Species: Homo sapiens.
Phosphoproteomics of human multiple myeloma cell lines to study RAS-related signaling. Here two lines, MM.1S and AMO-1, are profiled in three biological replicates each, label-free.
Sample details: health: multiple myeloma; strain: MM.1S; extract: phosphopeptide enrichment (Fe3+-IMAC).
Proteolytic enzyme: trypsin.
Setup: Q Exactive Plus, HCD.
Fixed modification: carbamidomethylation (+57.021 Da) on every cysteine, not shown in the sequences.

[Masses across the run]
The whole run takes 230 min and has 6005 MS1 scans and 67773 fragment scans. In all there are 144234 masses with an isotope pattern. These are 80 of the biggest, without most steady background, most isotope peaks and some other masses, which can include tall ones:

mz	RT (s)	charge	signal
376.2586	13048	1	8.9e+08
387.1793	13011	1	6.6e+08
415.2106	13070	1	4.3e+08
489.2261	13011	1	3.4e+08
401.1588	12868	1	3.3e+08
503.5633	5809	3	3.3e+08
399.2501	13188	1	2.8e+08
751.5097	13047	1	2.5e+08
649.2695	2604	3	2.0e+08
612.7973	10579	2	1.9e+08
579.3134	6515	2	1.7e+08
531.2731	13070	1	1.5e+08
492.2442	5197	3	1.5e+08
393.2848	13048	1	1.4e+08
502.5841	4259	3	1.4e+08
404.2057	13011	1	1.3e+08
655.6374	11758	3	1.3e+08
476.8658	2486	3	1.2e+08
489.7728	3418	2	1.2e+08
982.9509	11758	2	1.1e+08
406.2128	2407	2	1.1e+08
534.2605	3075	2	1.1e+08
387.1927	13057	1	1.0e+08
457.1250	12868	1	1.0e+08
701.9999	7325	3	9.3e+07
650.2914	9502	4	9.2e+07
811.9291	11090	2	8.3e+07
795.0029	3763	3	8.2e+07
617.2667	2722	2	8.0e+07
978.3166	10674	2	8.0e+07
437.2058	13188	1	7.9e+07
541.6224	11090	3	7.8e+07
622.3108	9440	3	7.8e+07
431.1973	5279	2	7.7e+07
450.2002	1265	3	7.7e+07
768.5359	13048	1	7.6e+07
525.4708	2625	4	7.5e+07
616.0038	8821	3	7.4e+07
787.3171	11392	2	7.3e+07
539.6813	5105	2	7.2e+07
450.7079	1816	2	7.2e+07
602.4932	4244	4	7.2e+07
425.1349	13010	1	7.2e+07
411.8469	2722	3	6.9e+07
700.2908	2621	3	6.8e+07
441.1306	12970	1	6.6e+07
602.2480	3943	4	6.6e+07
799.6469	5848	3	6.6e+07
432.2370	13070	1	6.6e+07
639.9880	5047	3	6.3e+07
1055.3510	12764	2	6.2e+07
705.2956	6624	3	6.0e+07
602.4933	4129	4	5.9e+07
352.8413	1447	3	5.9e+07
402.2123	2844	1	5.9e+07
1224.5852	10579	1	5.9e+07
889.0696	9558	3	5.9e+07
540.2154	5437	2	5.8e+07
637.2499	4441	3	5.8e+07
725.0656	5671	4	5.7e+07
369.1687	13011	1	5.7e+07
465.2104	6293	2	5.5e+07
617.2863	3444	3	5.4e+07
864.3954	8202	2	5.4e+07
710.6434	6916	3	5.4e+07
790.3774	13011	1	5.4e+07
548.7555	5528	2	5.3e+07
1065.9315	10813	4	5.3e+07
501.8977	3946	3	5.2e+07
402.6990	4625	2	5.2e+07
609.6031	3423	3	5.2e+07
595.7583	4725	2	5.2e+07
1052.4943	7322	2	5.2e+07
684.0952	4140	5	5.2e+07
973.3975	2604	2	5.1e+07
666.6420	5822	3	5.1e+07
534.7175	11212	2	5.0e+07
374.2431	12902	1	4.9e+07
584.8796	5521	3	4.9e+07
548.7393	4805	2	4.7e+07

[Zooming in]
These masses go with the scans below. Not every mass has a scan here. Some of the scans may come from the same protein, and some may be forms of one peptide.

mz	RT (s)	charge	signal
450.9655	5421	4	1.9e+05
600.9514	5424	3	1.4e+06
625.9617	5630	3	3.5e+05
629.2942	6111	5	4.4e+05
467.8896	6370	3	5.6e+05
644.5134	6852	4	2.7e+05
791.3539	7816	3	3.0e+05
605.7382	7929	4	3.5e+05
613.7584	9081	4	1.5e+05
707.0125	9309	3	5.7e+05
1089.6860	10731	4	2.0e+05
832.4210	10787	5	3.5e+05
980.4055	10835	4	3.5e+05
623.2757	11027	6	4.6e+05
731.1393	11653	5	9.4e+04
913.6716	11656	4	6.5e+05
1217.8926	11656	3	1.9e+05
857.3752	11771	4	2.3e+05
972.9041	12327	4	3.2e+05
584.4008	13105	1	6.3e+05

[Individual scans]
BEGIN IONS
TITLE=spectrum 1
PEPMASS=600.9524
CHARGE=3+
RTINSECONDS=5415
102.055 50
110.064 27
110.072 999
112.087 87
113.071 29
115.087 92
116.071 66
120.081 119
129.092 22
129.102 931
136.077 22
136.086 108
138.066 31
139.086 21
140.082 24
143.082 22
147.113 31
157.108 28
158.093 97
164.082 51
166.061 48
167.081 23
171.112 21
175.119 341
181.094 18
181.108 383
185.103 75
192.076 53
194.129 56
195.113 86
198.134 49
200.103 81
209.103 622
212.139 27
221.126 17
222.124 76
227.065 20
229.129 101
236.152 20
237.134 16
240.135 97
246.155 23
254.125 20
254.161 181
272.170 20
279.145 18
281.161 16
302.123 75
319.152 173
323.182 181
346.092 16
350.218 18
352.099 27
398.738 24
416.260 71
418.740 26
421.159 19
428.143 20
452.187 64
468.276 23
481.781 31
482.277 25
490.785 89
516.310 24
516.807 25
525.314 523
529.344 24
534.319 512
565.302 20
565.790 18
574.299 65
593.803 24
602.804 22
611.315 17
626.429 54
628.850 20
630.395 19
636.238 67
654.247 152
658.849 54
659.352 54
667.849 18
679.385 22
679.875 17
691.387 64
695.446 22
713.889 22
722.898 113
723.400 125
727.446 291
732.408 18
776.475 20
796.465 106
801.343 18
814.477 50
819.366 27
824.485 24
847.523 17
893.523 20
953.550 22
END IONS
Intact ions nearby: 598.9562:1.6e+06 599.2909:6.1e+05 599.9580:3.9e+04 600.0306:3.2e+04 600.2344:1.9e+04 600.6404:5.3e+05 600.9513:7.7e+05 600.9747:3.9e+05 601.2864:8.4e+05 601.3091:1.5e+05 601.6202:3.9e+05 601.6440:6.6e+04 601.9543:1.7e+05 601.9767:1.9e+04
Ions assigned: y1 = 175.119, y2 = 246.155, y4 = 416.260, y5 = 529.344, y6 = 630.395, y7 = 727.446, y10++ = 574.299, b2 = 209.103, b4 = 452.187, b6 = 654.247, y1-H2O = 157.108, y1-NH3 = 158.093, y2-NH3 = 229.129, y8-H3PO4 = 796.465, y8-H3PO4++ = 398.738, y10-H3PO4++ = 525.314, y10-H2O++ = 565.302, y10-NH3++ = 565.790, b3-H2O = 319.152, b6-H2O = 636.238, a2 = 181.108, int LG = 171.112, int AQ = 200.103, int PR = 254.161, int PRS[Phospho] = 421.159, immonium H = 110.072, immonium R-NH3 = 112.087
Peptide call: HAQDSDPRS[Phospho]PTLGIAR, 0.98

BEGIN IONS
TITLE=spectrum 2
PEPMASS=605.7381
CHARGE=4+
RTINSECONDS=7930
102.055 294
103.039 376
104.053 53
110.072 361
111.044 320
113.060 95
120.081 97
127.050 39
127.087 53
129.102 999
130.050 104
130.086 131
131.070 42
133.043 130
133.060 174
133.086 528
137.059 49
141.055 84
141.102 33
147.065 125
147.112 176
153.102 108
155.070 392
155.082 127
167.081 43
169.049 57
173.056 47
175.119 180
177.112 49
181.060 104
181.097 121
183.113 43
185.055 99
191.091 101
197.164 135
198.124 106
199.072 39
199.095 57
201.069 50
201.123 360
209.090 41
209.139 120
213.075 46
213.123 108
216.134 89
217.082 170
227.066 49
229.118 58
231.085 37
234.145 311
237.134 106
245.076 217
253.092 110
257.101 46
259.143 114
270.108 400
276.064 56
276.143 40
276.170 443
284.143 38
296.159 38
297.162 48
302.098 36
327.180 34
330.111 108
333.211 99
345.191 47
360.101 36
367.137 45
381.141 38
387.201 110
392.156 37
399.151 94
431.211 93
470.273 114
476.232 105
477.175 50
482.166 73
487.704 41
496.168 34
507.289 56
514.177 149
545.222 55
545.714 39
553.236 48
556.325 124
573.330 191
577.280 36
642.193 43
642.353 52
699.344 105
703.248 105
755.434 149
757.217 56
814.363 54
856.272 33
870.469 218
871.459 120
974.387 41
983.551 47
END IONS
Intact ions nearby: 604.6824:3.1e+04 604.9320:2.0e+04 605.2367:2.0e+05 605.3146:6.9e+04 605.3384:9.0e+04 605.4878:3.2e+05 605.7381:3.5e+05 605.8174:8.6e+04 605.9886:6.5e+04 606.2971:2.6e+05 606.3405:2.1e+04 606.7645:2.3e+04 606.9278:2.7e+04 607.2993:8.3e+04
Ions assigned: y1 = 147.112, y2 = 234.145, y3 = 333.211, y4 = 470.273, y6 = 699.344, y7 = 814.363, y8 = 974.387, y8++ = 487.704, y9++ = 545.222, b2 = 276.170, b5 = 703.248, y1-H2O = 129.102, y1-NH3 = 130.086, y2-H2O = 216.134, y5-H2O++ = 284.143, b2-NH3 = 259.143, b3-H3PO4 = 345.191, b4-H3PO4 = 476.232, int PGD = 270.108, int GDE = 302.098, int DED = 360.101, int NDH = 367.137, int EPGD = 399.151, int DNDH = 482.166, int PGDED = 514.177, immonium E = 102.055, immonium M = 104.053, immonium H = 110.072, immonium F = 120.081, immonium C(cam) = 133.043
Peptide call: KFS[Phospho]MEPGDEDLDCDNDHVSK with an M+2 precursor, 0.99

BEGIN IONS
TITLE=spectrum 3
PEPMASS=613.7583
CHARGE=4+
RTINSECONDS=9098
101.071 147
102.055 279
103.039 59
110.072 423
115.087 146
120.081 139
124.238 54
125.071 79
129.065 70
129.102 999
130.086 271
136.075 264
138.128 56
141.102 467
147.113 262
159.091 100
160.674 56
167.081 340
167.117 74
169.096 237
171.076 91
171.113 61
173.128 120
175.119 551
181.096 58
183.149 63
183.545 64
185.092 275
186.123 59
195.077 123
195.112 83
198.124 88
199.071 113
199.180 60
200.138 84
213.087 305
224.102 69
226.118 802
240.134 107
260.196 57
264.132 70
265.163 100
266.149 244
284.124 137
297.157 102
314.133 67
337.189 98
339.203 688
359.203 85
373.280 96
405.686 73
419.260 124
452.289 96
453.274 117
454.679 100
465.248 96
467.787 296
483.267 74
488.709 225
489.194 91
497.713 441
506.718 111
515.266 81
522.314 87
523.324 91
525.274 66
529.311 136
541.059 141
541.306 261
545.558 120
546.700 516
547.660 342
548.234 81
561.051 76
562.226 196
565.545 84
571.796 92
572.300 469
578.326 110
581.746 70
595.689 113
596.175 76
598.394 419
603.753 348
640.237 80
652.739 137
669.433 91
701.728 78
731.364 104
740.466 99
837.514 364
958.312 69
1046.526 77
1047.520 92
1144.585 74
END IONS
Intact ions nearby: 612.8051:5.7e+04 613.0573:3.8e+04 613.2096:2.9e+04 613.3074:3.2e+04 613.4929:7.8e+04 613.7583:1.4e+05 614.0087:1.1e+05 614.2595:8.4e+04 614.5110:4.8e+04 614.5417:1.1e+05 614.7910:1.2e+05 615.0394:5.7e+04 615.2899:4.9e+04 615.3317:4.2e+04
Ions assigned: y1 = 147.113, y2 = 260.196, y3 = 373.280, y5 = 598.394, y6 = 669.433, y7 = 740.466, y8 = 837.514, y8++ = 419.260, y9++ = 467.787, y1-H2O = 129.102, y1-NH3 = 130.086, b4-H3PO4 = 483.267, b7-H3PO4++ = 454.679, b9-H3PO4++ = 595.689, immonium Q = 101.071, immonium E = 102.055
Peptide call: KRES[Phospho]ES[Phospho]ES[Phospho]DETPPAAPQLIK, 0.60 / KRES[Phospho]ES[Phospho]ESDET[Phospho]PPAAPQLIK, 0.10
The site of the modification is ambiguous.

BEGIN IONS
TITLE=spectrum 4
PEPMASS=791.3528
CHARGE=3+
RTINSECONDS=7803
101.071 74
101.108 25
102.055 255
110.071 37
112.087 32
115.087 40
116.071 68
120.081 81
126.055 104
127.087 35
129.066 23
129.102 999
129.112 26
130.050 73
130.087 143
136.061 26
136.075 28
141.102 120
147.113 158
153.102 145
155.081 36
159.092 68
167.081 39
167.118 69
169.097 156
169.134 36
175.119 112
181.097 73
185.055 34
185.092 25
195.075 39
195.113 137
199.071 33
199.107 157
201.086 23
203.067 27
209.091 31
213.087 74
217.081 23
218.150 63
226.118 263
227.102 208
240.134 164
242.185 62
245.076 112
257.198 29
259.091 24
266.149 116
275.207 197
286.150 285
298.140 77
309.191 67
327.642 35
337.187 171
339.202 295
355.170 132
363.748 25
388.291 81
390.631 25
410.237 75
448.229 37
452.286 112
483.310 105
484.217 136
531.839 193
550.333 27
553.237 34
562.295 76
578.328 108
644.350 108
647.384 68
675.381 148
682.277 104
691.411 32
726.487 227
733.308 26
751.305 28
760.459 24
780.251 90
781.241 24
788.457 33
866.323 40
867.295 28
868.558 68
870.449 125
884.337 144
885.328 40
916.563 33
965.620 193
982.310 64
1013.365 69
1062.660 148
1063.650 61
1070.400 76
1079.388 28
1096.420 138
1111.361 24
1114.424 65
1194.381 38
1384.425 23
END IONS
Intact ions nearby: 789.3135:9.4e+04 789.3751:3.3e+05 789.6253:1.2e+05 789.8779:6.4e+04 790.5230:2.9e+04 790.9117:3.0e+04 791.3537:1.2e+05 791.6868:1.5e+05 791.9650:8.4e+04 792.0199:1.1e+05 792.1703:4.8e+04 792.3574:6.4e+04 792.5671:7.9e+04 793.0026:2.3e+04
Ions assigned: y1 = 147.113, y2 = 275.207, y3 = 388.291, y6 = 726.487, y6++ = 363.748, y8 = 868.558, y9 = 965.620, y9++ = 483.310, y10 = 1062.660, y10++ = 531.839, b2 = 286.150, y1-H2O = 129.102, y1-NH3 = 130.087, y2-H2O = 257.198, b3-H3PO4 = 355.170, b4-H3PO4 = 484.217, b6-H3PO4 = 780.251, b6-H3PO4++ = 390.631, b7-H3PO4 = 867.295, b8-H3PO4 = 982.310, b9-H3PO4 = 1111.361, a1 = 129.112, int PAA = 240.134, int PPA = 266.149, int PPAA = 337.187, int PQL = 339.202, int APQL = 410.237, int PQLI = 452.286, int PPAAPQ = 562.295, int PAAPQL = 578.328, immonium Q = 101.071, immonium K = 101.108, immonium E = 102.055, immonium R-NH3 = 112.087
Peptide call: RES[Phospho]ES[Phospho]ESDETPPAAPQLIKK, 0.80 / RES[Phospho]ESES[Phospho]DETPPAAPQLIKK, 0.15
The site of the modification is ambiguous.

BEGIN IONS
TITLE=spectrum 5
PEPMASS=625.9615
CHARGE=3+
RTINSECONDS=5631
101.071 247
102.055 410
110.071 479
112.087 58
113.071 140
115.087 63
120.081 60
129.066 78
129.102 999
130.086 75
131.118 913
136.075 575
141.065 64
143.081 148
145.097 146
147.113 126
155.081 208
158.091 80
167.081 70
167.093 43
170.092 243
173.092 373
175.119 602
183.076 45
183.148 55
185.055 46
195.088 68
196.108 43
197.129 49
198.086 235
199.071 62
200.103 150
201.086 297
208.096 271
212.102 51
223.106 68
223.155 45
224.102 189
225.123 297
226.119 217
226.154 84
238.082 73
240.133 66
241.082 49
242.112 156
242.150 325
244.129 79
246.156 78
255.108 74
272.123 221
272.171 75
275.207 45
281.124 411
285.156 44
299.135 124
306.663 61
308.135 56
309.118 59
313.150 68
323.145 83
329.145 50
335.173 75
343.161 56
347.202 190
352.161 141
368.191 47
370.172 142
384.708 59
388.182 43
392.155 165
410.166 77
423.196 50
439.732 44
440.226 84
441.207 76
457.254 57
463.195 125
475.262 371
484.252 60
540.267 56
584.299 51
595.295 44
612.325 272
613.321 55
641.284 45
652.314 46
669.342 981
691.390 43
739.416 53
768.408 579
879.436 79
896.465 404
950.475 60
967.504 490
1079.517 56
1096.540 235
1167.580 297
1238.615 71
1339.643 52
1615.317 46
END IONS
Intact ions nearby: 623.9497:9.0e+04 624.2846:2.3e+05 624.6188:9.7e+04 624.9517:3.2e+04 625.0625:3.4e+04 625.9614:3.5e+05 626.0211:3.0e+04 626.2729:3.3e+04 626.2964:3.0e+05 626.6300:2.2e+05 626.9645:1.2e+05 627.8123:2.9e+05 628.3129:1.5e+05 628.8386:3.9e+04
Ions assigned: none
Peptide call: no confident match

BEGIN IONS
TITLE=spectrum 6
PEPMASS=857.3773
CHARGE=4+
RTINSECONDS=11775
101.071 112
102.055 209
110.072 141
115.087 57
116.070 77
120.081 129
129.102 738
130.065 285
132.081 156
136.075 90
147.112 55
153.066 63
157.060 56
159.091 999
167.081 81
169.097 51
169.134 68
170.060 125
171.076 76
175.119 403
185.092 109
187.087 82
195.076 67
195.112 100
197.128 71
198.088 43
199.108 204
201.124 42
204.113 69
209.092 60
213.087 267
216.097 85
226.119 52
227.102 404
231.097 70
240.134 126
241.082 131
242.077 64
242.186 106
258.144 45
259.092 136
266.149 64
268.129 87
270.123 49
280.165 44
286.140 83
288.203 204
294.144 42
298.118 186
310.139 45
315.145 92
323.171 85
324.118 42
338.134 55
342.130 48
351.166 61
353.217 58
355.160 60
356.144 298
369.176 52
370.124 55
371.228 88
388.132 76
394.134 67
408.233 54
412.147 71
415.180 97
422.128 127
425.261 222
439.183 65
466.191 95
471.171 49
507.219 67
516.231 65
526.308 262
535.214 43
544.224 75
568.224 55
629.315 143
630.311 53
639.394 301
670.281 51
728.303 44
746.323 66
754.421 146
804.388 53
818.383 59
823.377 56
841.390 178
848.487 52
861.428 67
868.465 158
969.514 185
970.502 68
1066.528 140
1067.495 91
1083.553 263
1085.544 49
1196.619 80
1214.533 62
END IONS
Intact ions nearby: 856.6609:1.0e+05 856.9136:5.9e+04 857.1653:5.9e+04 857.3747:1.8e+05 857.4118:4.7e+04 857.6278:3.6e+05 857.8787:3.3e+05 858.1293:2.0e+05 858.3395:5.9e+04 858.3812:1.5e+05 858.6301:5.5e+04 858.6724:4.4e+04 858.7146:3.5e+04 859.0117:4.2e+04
Ions assigned: y1 = 175.119, y2 = 288.203, y3 = 425.261, y4 = 526.308, y5 = 639.394, y6 = 754.421, y7 = 868.465, y8 = 969.514, y9 = 1083.553, b2 = 242.186, b3 = 371.228, b5 = 629.315, b7 = 841.390, b9 = 1067.495, y3-NH3 = 408.233, y9-NH3 = 1066.528, b3-H2O = 353.217, b7-H2O = 823.377, int PDP = 310.139, int EPD-H2O = 324.118, int EEP-H2O = 338.134, int EPD = 342.130, int EEP = 356.144, int EEE-H2O = 370.124, int EEE = 388.132, int EPDP = 439.183, int EEPD = 471.171, int KEEE = 516.231, int PDPEE = 568.224, int PEEWQ = 670.281, immonium Q = 101.071, immonium E = 102.055, immonium H = 110.072, immonium W = 159.091
Peptide call: IKEEEPDPEEWQLS[Phospho]GDS[Phospho]TLNTNDLTHLR, 0.75 / IKEEEPDPEEWQLS[Phospho]GDST[Phospho]LNTNDLTHLR, 0.10 / IKEEEPDPEEWQLSGDS[Phospho]T[Phospho]LNTNDLTHLR, 0.10
The site of the modification is ambiguous.

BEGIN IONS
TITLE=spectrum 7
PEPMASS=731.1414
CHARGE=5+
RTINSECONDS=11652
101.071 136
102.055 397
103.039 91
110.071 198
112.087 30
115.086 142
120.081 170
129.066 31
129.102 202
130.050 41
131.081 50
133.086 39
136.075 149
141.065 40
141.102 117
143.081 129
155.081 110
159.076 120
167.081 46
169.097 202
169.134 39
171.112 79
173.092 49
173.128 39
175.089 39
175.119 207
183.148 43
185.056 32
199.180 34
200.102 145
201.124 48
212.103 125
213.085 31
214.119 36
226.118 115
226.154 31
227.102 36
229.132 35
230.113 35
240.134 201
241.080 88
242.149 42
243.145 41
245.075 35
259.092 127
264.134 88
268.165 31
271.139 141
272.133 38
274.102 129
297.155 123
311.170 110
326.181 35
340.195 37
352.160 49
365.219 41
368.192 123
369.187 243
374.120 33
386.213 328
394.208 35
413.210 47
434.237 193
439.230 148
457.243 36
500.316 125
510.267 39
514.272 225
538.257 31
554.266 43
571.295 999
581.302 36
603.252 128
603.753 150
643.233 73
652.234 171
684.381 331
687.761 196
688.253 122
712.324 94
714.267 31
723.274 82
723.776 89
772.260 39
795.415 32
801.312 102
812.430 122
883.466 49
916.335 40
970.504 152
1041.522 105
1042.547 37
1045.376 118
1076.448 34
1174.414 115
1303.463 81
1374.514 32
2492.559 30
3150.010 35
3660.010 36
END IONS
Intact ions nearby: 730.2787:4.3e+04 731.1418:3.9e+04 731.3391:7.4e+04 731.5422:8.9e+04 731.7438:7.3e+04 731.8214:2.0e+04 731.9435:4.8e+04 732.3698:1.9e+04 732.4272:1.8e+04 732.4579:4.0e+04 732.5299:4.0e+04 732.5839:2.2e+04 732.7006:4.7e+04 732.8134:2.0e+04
Ions assigned: y1 = 175.119, y3 = 386.213, y4 = 457.243, y4++ = 229.132, y5 = 514.272, y6 = 571.295, y7 = 684.381, y8 = 812.430, y9 = 883.466, y10 = 970.504, b2 = 171.112, b3 = 268.165, b4 = 365.219, b8 = 801.312, b9 = 916.335, b10 = 1045.376, b11 = 1174.414, b12 = 1303.463, b13 = 1374.514, y2-NH3 = 272.133, y3-NH3 = 369.187, y6-NH3 = 554.266, y8-NH3 = 795.415, b5-H3PO4 = 434.237, b11-H3PO4 = 1076.448, int AAG = 200.102, int GAT-H2O = 212.103, int AAA = 214.119, int GAP = 226.118, int GAT = 230.113, int APA = 240.134, int AAAG = 271.139, int TGD = 274.102, int AGAP = 297.155, int APAA = 311.170, int PAAAG = 368.192, int DEE = 374.120, int PAAAGA = 439.230, immonium Q = 101.071, immonium E = 102.055, immonium R-NH3 = 112.087
Peptide call: IGPPS[Phospho]PGDDEEEAAAAAGAPAAAGATGDLASAQLGGAPNR, 0.90

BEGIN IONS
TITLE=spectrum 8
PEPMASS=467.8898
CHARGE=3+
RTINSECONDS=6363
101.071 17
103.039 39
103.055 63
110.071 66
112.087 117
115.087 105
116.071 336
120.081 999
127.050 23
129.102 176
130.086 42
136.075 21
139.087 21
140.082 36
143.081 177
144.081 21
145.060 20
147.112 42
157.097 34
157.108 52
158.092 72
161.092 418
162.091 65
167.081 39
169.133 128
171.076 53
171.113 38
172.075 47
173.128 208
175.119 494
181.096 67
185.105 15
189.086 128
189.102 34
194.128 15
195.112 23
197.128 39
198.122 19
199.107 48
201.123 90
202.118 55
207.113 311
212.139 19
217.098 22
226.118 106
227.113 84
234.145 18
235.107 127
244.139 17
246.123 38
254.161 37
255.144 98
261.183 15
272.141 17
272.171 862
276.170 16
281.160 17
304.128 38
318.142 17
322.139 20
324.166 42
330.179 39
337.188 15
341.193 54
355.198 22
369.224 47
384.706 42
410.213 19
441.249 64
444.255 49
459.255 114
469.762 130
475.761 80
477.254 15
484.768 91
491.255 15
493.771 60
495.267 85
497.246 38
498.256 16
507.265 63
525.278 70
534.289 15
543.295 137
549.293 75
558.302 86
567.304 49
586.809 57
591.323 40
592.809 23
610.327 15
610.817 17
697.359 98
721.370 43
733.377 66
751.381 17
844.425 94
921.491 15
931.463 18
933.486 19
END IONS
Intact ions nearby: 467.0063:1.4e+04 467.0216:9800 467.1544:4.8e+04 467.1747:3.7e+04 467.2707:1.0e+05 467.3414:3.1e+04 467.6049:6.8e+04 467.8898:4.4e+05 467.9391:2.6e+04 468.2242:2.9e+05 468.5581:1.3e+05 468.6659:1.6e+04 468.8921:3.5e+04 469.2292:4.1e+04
Ions assigned: y1 = 175.119, y2 = 272.171, b2 = 189.086, y1-H2O = 157.108, y1-NH3 = 158.092, y2-H2O = 254.161, y2-NH3 = 255.144, y3-H3PO4 = 341.193, y5-H3PO4 = 525.278, y7-H3PO4++ = 384.706, y8-H3PO4++ = 441.249, y9-H3PO4++ = 484.768, y10-H3PO4++ = 558.302, b2-H2O = 171.076, b3-H2O = 318.142, a2 = 161.092, int SL-CO = 173.128, int SL = 201.123, int SF-CO = 207.113, int SF-H2O = 217.098, int SF = 235.107, int SR = 244.139, int SFS-H2O = 304.128, int SFS = 322.139, int SLSR = 444.255, immonium R-NH3 = 112.087, immonium F = 120.081
Peptide call: TSFSLSRPSS[Phospho]PR, 0.80 / TSFSLS[Phospho]RPSSPR, 0.15
The site of the modification is ambiguous.

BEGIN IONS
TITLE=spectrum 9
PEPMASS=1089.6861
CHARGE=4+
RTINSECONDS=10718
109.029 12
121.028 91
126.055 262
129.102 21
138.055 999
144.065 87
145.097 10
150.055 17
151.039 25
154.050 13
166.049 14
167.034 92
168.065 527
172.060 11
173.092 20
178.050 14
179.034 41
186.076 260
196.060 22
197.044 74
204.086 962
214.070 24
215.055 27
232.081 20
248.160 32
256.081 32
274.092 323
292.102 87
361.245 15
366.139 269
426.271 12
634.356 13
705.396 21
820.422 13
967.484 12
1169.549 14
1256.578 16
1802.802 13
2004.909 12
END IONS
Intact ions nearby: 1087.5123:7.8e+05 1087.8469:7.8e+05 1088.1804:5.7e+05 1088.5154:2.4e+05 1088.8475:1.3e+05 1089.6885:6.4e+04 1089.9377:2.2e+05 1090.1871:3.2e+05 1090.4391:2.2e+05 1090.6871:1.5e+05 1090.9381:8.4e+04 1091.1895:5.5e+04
Ions assigned: none
Peptide call: no reliable match

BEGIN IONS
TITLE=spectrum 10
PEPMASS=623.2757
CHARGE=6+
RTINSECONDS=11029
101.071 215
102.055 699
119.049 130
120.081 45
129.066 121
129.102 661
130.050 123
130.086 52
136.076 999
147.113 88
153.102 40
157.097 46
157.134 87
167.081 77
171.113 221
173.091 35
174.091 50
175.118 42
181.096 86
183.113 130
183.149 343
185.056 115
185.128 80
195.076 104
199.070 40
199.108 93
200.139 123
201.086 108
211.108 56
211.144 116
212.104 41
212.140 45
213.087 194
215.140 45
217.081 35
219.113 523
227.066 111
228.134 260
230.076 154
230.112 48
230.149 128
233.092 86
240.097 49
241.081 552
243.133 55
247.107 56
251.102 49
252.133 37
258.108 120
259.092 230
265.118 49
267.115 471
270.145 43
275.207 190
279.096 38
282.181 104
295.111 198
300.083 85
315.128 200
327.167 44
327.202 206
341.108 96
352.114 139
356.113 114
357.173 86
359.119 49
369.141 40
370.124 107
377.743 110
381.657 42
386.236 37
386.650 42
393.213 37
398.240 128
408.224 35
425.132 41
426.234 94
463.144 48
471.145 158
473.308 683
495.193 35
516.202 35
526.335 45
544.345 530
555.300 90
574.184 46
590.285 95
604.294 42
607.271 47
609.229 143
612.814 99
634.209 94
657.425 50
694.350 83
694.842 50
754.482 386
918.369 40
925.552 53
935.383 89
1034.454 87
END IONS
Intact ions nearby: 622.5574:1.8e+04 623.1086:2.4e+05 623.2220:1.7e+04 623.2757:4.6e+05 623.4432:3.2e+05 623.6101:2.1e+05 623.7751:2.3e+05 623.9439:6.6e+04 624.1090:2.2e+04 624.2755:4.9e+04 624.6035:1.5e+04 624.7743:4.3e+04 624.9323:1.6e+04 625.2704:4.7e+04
Ions assigned: y1 = 147.113, y2 = 275.207, y4 = 473.308, y5 = 544.345, y6 = 657.425, y7 = 754.482, y7++ = 377.743, y9 = 925.552, y11++ = 604.294, b2 = 295.111, b4 = 495.193, b5 = 609.229, b9 = 935.383, b10 = 1034.454, y1-H2O = 129.102, y1-NH3 = 130.086, y5-H2O = 526.335, y11-H3PO4++ = 555.300, y12-H3PO4++ = 612.814, y13-H3PO4++ = 694.350, b9-NH3 = 918.369, a2 = 267.115, int TAG-H2O = 212.104, int AGV = 228.134, int TAG = 230.112, int PTA-H2O = 252.133, int PTA = 270.145, int PIA = 282.181, int AEN = 315.128, int PTAG = 327.167, int VVQ = 327.202, int EDN-H2O = 341.108, int EDN = 359.119, int APTK = 398.240, int PTAGV = 426.234, immonium Q = 101.071, immonium E = 102.055, immonium Y = 136.076
Peptide call: YMAENPTAGVVQEEEEDNLEYDS[Phospho]DGNPIAPTKK with an M+1 precursor, 0.85

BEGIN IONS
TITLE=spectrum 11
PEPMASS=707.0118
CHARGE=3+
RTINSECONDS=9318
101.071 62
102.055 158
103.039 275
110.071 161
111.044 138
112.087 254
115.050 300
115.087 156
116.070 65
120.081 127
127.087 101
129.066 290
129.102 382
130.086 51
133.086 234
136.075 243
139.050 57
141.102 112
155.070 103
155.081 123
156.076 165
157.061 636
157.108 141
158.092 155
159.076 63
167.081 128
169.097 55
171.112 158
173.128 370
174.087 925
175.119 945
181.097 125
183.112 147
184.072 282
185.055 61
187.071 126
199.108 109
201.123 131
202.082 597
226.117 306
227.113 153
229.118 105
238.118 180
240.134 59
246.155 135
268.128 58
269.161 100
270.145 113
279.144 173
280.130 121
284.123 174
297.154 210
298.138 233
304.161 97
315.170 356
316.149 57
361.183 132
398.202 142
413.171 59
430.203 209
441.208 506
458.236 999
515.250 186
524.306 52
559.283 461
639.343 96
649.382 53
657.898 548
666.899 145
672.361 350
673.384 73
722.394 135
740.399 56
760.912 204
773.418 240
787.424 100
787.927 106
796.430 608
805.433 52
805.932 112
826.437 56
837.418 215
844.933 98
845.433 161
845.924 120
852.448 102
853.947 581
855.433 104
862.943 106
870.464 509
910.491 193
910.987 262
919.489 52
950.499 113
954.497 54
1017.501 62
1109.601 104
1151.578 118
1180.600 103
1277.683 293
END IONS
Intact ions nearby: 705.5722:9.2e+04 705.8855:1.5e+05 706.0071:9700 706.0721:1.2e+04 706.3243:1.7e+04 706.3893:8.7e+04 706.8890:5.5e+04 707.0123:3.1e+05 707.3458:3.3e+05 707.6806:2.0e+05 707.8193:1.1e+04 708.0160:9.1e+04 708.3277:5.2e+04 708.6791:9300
Ions assigned: y1 = 175.119, y2 = 304.161, y3 = 361.183, y3++ = 181.097, y4 = 458.236, y5 = 559.283, y6 = 672.361, y7 = 773.418, y8 = 870.464, b2 = 202.082, b3 = 315.170, y1-H2O = 157.108, y1-NH3 = 158.092, y4-NH3 = 441.208, y8-H2O = 852.448, y11-H3PO4 = 1109.601, y13-H3PO4 = 1277.683, y13-H3PO4++ = 639.343, y15-H3PO4++ = 760.912, y16-H3PO4++ = 796.430, y17-H3PO4++ = 853.947, y18-H3PO4++ = 910.491, b2-H2O = 184.072, b2-NH3 = 185.055, b3-H2O = 297.154, b3-NH3 = 298.138, b4-NH3 = 413.171, b12-H3PO4 = 1151.578, a2 = 174.087, int AG-CO = 101.071, int PG-CO = 127.087, int AG = 129.066, int PA-CO = 141.102, int PG = 155.081, int AS = 159.076, int PA = 169.097, int GL = 171.112, int SL-CO = 173.128, int SL-H2O = 183.112, int DA = 187.071, int PT = 199.108, int SL = 201.123, int PAG = 226.117, int LD = 229.118, int PGE = 284.123, int SLD = 316.149, int DASR = 430.203, immonium E = 102.055, immonium R-NH3 = 112.087, y18-H3PO4++ M+1 = 910.987
Peptide call: NSLDASRPAGLS[Phospho]PTLTPGER, 0.98

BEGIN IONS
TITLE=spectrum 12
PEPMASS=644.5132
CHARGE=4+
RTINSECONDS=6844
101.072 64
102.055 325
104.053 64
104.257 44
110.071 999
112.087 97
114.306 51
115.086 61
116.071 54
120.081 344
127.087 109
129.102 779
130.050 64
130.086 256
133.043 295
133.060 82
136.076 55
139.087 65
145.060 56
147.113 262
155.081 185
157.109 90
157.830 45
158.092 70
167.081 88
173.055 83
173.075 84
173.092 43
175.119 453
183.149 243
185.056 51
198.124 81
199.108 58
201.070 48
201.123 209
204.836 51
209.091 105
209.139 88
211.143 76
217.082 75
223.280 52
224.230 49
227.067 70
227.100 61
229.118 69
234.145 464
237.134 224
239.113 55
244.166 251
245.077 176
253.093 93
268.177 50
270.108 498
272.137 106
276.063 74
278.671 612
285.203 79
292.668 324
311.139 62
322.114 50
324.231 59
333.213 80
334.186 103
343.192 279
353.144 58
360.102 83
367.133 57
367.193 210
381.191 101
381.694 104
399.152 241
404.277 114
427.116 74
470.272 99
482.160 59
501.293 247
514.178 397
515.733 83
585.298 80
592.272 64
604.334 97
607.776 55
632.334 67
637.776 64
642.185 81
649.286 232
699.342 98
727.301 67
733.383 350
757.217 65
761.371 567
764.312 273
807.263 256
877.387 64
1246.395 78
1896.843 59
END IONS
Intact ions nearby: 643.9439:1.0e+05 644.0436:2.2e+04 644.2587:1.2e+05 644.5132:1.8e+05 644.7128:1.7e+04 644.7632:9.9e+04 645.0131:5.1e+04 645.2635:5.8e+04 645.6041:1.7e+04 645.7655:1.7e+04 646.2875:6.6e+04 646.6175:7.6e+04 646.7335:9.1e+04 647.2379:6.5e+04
Ions assigned: y1 = 147.113, y2 = 234.145, y3 = 333.213, y4 = 470.272, y5 = 585.298, y6 = 699.342, b2 = 285.203, y1-H2O = 129.102, y1-NH3 = 130.086, b2-NH3 = 268.177, b4-H3PO4 = 501.293, b5-H3PO4 = 632.334, b6-H3PO4 = 761.371, b6-H3PO4++ = 381.191, b11-H3PO4++ = 637.776, a3 = 404.277, int PGD = 270.108, int DED = 360.102, int NDH = 367.133, int EPGD = 399.152, int DNDH = 482.160, int PGDED = 514.178, immonium E = 102.055, immonium M = 104.053, immonium H = 110.071, immonium R-NH3 = 112.087, immonium F = 120.081, immonium C(cam) = 133.043, b6-H3PO4++ M+1 = 381.694
Peptide call: RKFS[Phospho]MEPGDEDLDCDNDHVSK with an M+1 precursor, 0.99

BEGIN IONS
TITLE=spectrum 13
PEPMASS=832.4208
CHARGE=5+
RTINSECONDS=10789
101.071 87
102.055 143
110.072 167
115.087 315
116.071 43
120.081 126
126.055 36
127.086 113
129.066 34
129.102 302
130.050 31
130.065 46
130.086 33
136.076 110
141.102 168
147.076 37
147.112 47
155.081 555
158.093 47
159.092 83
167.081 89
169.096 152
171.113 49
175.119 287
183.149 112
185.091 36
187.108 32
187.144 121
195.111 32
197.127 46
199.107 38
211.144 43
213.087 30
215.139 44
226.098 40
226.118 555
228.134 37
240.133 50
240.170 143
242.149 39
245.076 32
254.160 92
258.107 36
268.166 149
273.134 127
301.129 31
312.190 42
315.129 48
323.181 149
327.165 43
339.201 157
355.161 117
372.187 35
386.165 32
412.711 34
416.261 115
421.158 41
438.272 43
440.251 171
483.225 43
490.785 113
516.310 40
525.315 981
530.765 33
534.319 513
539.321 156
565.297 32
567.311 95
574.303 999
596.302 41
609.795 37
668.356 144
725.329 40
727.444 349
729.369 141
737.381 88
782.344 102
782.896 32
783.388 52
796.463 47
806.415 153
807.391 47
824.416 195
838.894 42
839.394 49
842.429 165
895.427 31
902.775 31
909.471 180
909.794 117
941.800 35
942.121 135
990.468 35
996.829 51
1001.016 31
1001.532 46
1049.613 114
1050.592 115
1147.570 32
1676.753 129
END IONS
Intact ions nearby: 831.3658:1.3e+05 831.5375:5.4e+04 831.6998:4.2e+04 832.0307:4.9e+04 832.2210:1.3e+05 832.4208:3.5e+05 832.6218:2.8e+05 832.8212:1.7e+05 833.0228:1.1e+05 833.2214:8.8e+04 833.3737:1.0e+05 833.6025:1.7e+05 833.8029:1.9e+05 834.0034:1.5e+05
Ions assigned: y1 = 175.119, y4 = 416.261, y7 = 727.444, y10++ = 574.303, y26+++ = 941.800, b2 = 199.107, b3 = 312.190, b4 = 440.251, b5 = 539.321, b6 = 668.356, b8 = 842.429, y1-NH3 = 158.093, y8-H3PO4 = 796.463, y10-H3PO4 = 1049.613, y10-H3PO4++ = 525.315, y10-H2O++ = 565.297, y19-H3PO4++ = 1001.016, b7-H2O = 737.381, b8-H2O = 824.416, b11-NH3 = 1147.570, a2 = 171.113, int PAG = 226.118, int GIA = 242.149, int AGE = 258.107, int PGL = 268.166, int GEQ = 315.129, int PIQ = 339.201, int PAGE = 355.161, int AGEQ = 386.165, int PRS[Phospho] = 421.158, int PIQV = 438.272, int PIQVE = 567.311, int PAGEQL = 596.302, immonium Q = 101.071, immonium E = 102.055, immonium H = 110.072
Peptide call: TPIQVESSPQPGLPAGEQLEGLKHAQDSDPRS[Phospho]PTLGIAR with an M+1 precursor, 0.85

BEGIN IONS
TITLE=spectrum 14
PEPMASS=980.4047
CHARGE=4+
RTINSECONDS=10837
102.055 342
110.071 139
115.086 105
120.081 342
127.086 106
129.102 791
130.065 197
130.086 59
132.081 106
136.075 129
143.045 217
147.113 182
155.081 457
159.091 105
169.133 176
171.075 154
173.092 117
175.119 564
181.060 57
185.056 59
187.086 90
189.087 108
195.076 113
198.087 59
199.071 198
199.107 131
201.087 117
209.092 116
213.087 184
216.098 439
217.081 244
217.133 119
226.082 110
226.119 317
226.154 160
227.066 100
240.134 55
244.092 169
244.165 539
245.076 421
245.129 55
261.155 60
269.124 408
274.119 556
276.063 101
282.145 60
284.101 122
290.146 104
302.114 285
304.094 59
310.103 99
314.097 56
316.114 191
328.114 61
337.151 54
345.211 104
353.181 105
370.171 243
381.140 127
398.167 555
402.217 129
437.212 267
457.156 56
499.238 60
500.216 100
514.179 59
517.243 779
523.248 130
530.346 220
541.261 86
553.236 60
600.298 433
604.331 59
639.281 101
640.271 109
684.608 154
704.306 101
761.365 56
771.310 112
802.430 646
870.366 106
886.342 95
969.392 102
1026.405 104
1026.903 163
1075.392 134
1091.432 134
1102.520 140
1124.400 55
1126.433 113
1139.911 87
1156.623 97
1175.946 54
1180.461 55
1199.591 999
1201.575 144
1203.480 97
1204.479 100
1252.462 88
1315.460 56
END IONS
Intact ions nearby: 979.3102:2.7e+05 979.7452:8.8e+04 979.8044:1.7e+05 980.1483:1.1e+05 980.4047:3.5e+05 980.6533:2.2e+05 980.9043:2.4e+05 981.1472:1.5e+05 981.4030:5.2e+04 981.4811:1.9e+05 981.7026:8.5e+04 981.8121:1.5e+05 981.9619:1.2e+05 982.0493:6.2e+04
Ions assigned: y1 = 147.113, y2 = 244.165, y3 = 345.211, y6 = 604.331, y8 = 802.430, y12 = 1199.591, y12++ = 600.298, b3 = 402.217, b4 = 517.243, b6 = 761.365, b12++ = 704.306, b18++ = 1124.400, y1-H2O = 129.102, y1-NH3 = 130.086, y2-H2O = 226.154, b4-H2O = 499.238, b4-NH3 = 500.216, int PGN = 269.124, int DEA = 316.114, int PGNE = 398.167, immonium E = 102.055, immonium F = 120.081
Peptide call: KLCDPFGSCDARFS[Phospho]DS[Phospho]EDEAATVPGNEPTTASTPK with an M+1 precursor, 0.45 / KLCDPFGS[Phospho]CDARFS[Phospho]DSEDEAATVPGNEPTTASTPK with an M+1 precursor, 0.15 / KLCDPFGS[Phospho]CDARFSDS[Phospho]EDEAATVPGNEPTTASTPK with an M+1 precursor, 0.15
The site of the modification is ambiguous.

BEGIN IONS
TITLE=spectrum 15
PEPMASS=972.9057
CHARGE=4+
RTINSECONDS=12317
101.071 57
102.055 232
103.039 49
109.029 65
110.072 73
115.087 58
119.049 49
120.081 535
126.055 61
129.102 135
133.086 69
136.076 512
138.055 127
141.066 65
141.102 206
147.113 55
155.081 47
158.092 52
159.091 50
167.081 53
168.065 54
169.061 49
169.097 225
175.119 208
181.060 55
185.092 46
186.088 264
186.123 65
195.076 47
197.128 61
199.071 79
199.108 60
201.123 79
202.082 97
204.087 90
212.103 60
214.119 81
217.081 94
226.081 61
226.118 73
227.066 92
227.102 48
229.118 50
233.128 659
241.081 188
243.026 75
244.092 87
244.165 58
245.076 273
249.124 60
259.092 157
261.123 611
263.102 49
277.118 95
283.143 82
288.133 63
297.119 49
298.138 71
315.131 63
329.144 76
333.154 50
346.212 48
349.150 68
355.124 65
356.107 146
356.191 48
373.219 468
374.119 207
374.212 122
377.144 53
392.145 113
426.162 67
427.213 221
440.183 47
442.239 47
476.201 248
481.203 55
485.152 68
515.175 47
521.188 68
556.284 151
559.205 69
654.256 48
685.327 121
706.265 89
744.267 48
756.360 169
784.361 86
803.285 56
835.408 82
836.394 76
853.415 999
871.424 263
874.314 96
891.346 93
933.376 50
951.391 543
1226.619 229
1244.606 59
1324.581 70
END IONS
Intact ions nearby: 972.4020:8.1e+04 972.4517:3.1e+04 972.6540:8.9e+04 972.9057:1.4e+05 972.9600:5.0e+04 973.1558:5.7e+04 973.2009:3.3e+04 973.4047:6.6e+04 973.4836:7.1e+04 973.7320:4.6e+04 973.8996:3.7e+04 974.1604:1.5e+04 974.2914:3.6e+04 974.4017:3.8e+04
Ions assigned: y1 = 175.119, y3 = 373.219, y5 = 654.256, y8 = 951.391, y8++ = 476.201, y11 = 1324.581, b2 = 186.088, b3 = 333.154, b6 = 706.265, b8 = 891.346, y3-NH3 = 356.191, y4-H3PO4 = 442.239, y5-H3PO4 = 556.284, y6-H3PO4 = 685.327, y7-H3PO4 = 756.360, y8-H3PO4 = 853.415, y8-H2O = 933.376, y8-H3PO4++ = 427.213, y11-H3PO4 = 1226.619, b2-NH3 = 169.061, b5-H2O = 559.205, b7-NH3 = 803.285, b8-NH3 = 874.314, a2 = 158.092, int PA-CO = 141.102, int PA = 169.097, int NV-CO = 186.123, int PT = 199.108, int DL-CO = 201.123, int SN = 202.082, int NV = 214.119, int DE-CO = 217.081, int EN-H2O = 226.081, int DE-H2O = 227.066, int DL = 229.118, int PY-CO = 233.128, int EE-H2O = 241.081, int EN = 244.092, int DE = 245.076, int FE-CO = 249.124, int EE = 259.092, int PY = 261.123, int FD = 263.102, int FE = 277.118, int ENA-H2O = 297.119, int PAE = 298.138, int ENA = 315.131, int NVD = 329.144, int NAY = 349.150, int DEE-H2O = 356.107, int DEE = 374.119, int NFD = 377.144, int FDE = 392.145, int YFE = 440.183, int FDEE = 521.188, immonium E = 102.055, immonium F = 120.081, immonium Y = 136.076
Peptide call: ANFDEENAYFEDEEEDSSNVDLPYIPAENS[Phospho]PTR with an M+2 precursor, 0.85

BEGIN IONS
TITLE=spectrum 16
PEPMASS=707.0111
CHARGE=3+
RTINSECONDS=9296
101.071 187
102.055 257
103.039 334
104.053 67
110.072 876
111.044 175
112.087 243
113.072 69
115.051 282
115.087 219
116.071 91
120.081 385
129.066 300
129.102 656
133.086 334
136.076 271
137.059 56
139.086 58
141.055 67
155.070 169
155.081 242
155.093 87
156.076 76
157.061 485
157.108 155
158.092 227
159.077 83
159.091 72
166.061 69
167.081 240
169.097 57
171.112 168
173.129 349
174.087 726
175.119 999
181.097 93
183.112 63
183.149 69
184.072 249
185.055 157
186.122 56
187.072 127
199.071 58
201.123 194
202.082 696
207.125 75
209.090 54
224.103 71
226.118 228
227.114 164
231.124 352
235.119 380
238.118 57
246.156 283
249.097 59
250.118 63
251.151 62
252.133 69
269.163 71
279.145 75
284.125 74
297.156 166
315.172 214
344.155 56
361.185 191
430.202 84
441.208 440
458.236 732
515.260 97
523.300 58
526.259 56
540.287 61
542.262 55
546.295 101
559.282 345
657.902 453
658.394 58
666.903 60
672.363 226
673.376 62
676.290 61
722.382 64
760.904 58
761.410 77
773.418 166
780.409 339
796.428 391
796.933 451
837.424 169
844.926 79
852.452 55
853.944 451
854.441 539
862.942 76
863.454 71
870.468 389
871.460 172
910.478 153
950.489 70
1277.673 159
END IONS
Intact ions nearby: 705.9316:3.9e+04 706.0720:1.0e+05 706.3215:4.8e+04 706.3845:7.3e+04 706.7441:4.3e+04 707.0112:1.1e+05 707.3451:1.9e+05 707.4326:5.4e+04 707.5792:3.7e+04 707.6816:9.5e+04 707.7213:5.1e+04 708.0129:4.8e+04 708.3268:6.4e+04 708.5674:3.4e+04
The same precursor as scan 11 and at about the same time. Recurring here: that scan's y1, y3, y3++, y4, y5, y6, y7 and y8.
Ions assigned: y1 = 175.119, y3 = 361.185, y3++ = 181.097, y4 = 458.236, y5 = 559.282, y6 = 672.363, y7 = 773.418, y8 = 870.468, b2 = 202.082, b3 = 315.172, y1-H2O = 157.108, y1-NH3 = 158.092, y3-NH3 = 344.155, y4-NH3 = 441.208, y5-NH3 = 542.262, y8-H2O = 852.452, y13-H3PO4 = 1277.673, y15-H3PO4++ = 760.904, y16-H3PO4++ = 796.428, y17-H3PO4++ = 853.944, y18-H3PO4++ = 910.478, b2-H2O = 184.072, b2-NH3 = 185.055, b3-H2O = 297.156, a2 = 174.087, int PAG = 226.118, int PGE = 284.125, int DASR = 430.202, immonium E = 102.055, immonium R-NH3 = 112.087, y15-H3PO4++ M+1 = 761.410, y16-H3PO4++ M+1 = 796.933, y17-H3PO4++ M+1 = 854.441
Peptide call: NSLDASRPAGLS[Phospho]PTLTPGER, 0.85 / NSLDAS[Phospho]RPAGLSPTLTPGER, 0.15
The site of the modification is ambiguous.

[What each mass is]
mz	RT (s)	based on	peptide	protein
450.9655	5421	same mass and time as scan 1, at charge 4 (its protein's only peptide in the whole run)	HAQDSDPRS[Phospho]PTLGIAR	CDCA3 (rests on one peptide)
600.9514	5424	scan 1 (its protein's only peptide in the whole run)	HAQDSDPRS[Phospho]PTLGIAR	CDCA3 (rests on one peptide)
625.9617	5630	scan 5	unknown	-
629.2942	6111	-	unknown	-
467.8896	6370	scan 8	TSFSLSRPSS[Phospho]PR (site uncertain)	REXO1
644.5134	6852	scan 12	RKFS[Phospho]MEPGDEDLDCDNDHVSK with an M+1 precursor	VGLL4
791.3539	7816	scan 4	RES[Phospho]ES[Phospho]ESDETPPAAPQLIKK (site uncertain)	DKC1
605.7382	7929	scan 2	KFS[Phospho]MEPGDEDLDCDNDHVSK with an M+2 precursor	VGLL4
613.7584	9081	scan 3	KRES[Phospho]ES[Phospho]ES[Phospho]DETPPAAPQLIK (uncertain)	DKC1, if the peptide is right
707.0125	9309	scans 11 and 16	NSLDASRPAGLS[Phospho]PTLTPGER	VGLL4
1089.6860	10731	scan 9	unknown	-
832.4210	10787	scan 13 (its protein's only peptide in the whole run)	TPIQVESSPQPGLPAGEQLEGLKHAQDSDPRS[Phospho]PTLGIAR with an M+1 precursor	CDCA3 (rests on one peptide)
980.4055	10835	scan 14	KLCDPFGSCDARFS[Phospho]DS[Phospho]EDEAATVPGNEPTTASTPK with an M+1 precursor (only a guess)	REXO1, if the peptide is right
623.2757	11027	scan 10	YMAENPTAGVVQEEEEDNLEYDS[Phospho]DGNPIAPTKK with an M+1 precursor	DDX42
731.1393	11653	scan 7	IGPPS[Phospho]PGDDEEEAAAAAGAPAAAGATGDLASAQLGGAPNR	SP3
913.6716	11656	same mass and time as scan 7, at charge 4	IGPPS[Phospho]PGDDEEEAAAAAGAPAAAGATGDLASAQLGGAPNR	SP3
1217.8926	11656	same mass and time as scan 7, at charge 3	IGPPS[Phospho]PGDDEEEAAAAAGAPAAAGATGDLASAQLGGAPNR	SP3
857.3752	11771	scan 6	IKEEEPDPEEWQLS[Phospho]GDS[Phospho]TLNTNDLTHLR (site uncertain)	SP3
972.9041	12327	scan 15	ANFDEENAYFEDEEEDSSNVDLPYIPAENS[Phospho]PTR with an M+2 precursor	DDX42
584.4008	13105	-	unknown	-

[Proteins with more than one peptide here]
- Scans 1 and 13: 2 peptides of Cell division cycle-associated protein 3 (CDCA3, Q99618). These scans cover residues 37-75 of its 268 residues.
- Scans 2, 11, 12 and 16: 3 peptides of Transcription cofactor vestigial-like protein 4 (VGLL4, Q14135). These scans cover residues 56-76 and 138-157 of its 290 residues.
- Scans 6 and 7: 2 peptides of Transcription factor Sp3 (SP3, Q02447). These scans cover residues 69-108 and 550-577 of its 781 residues.
- Scans 10 and 15: 2 peptides of ATP-dependent RNA helicase DDX42 (DDX42, Q86XP3). These scans cover residues 67-99 and 163-195 of its 938 residues.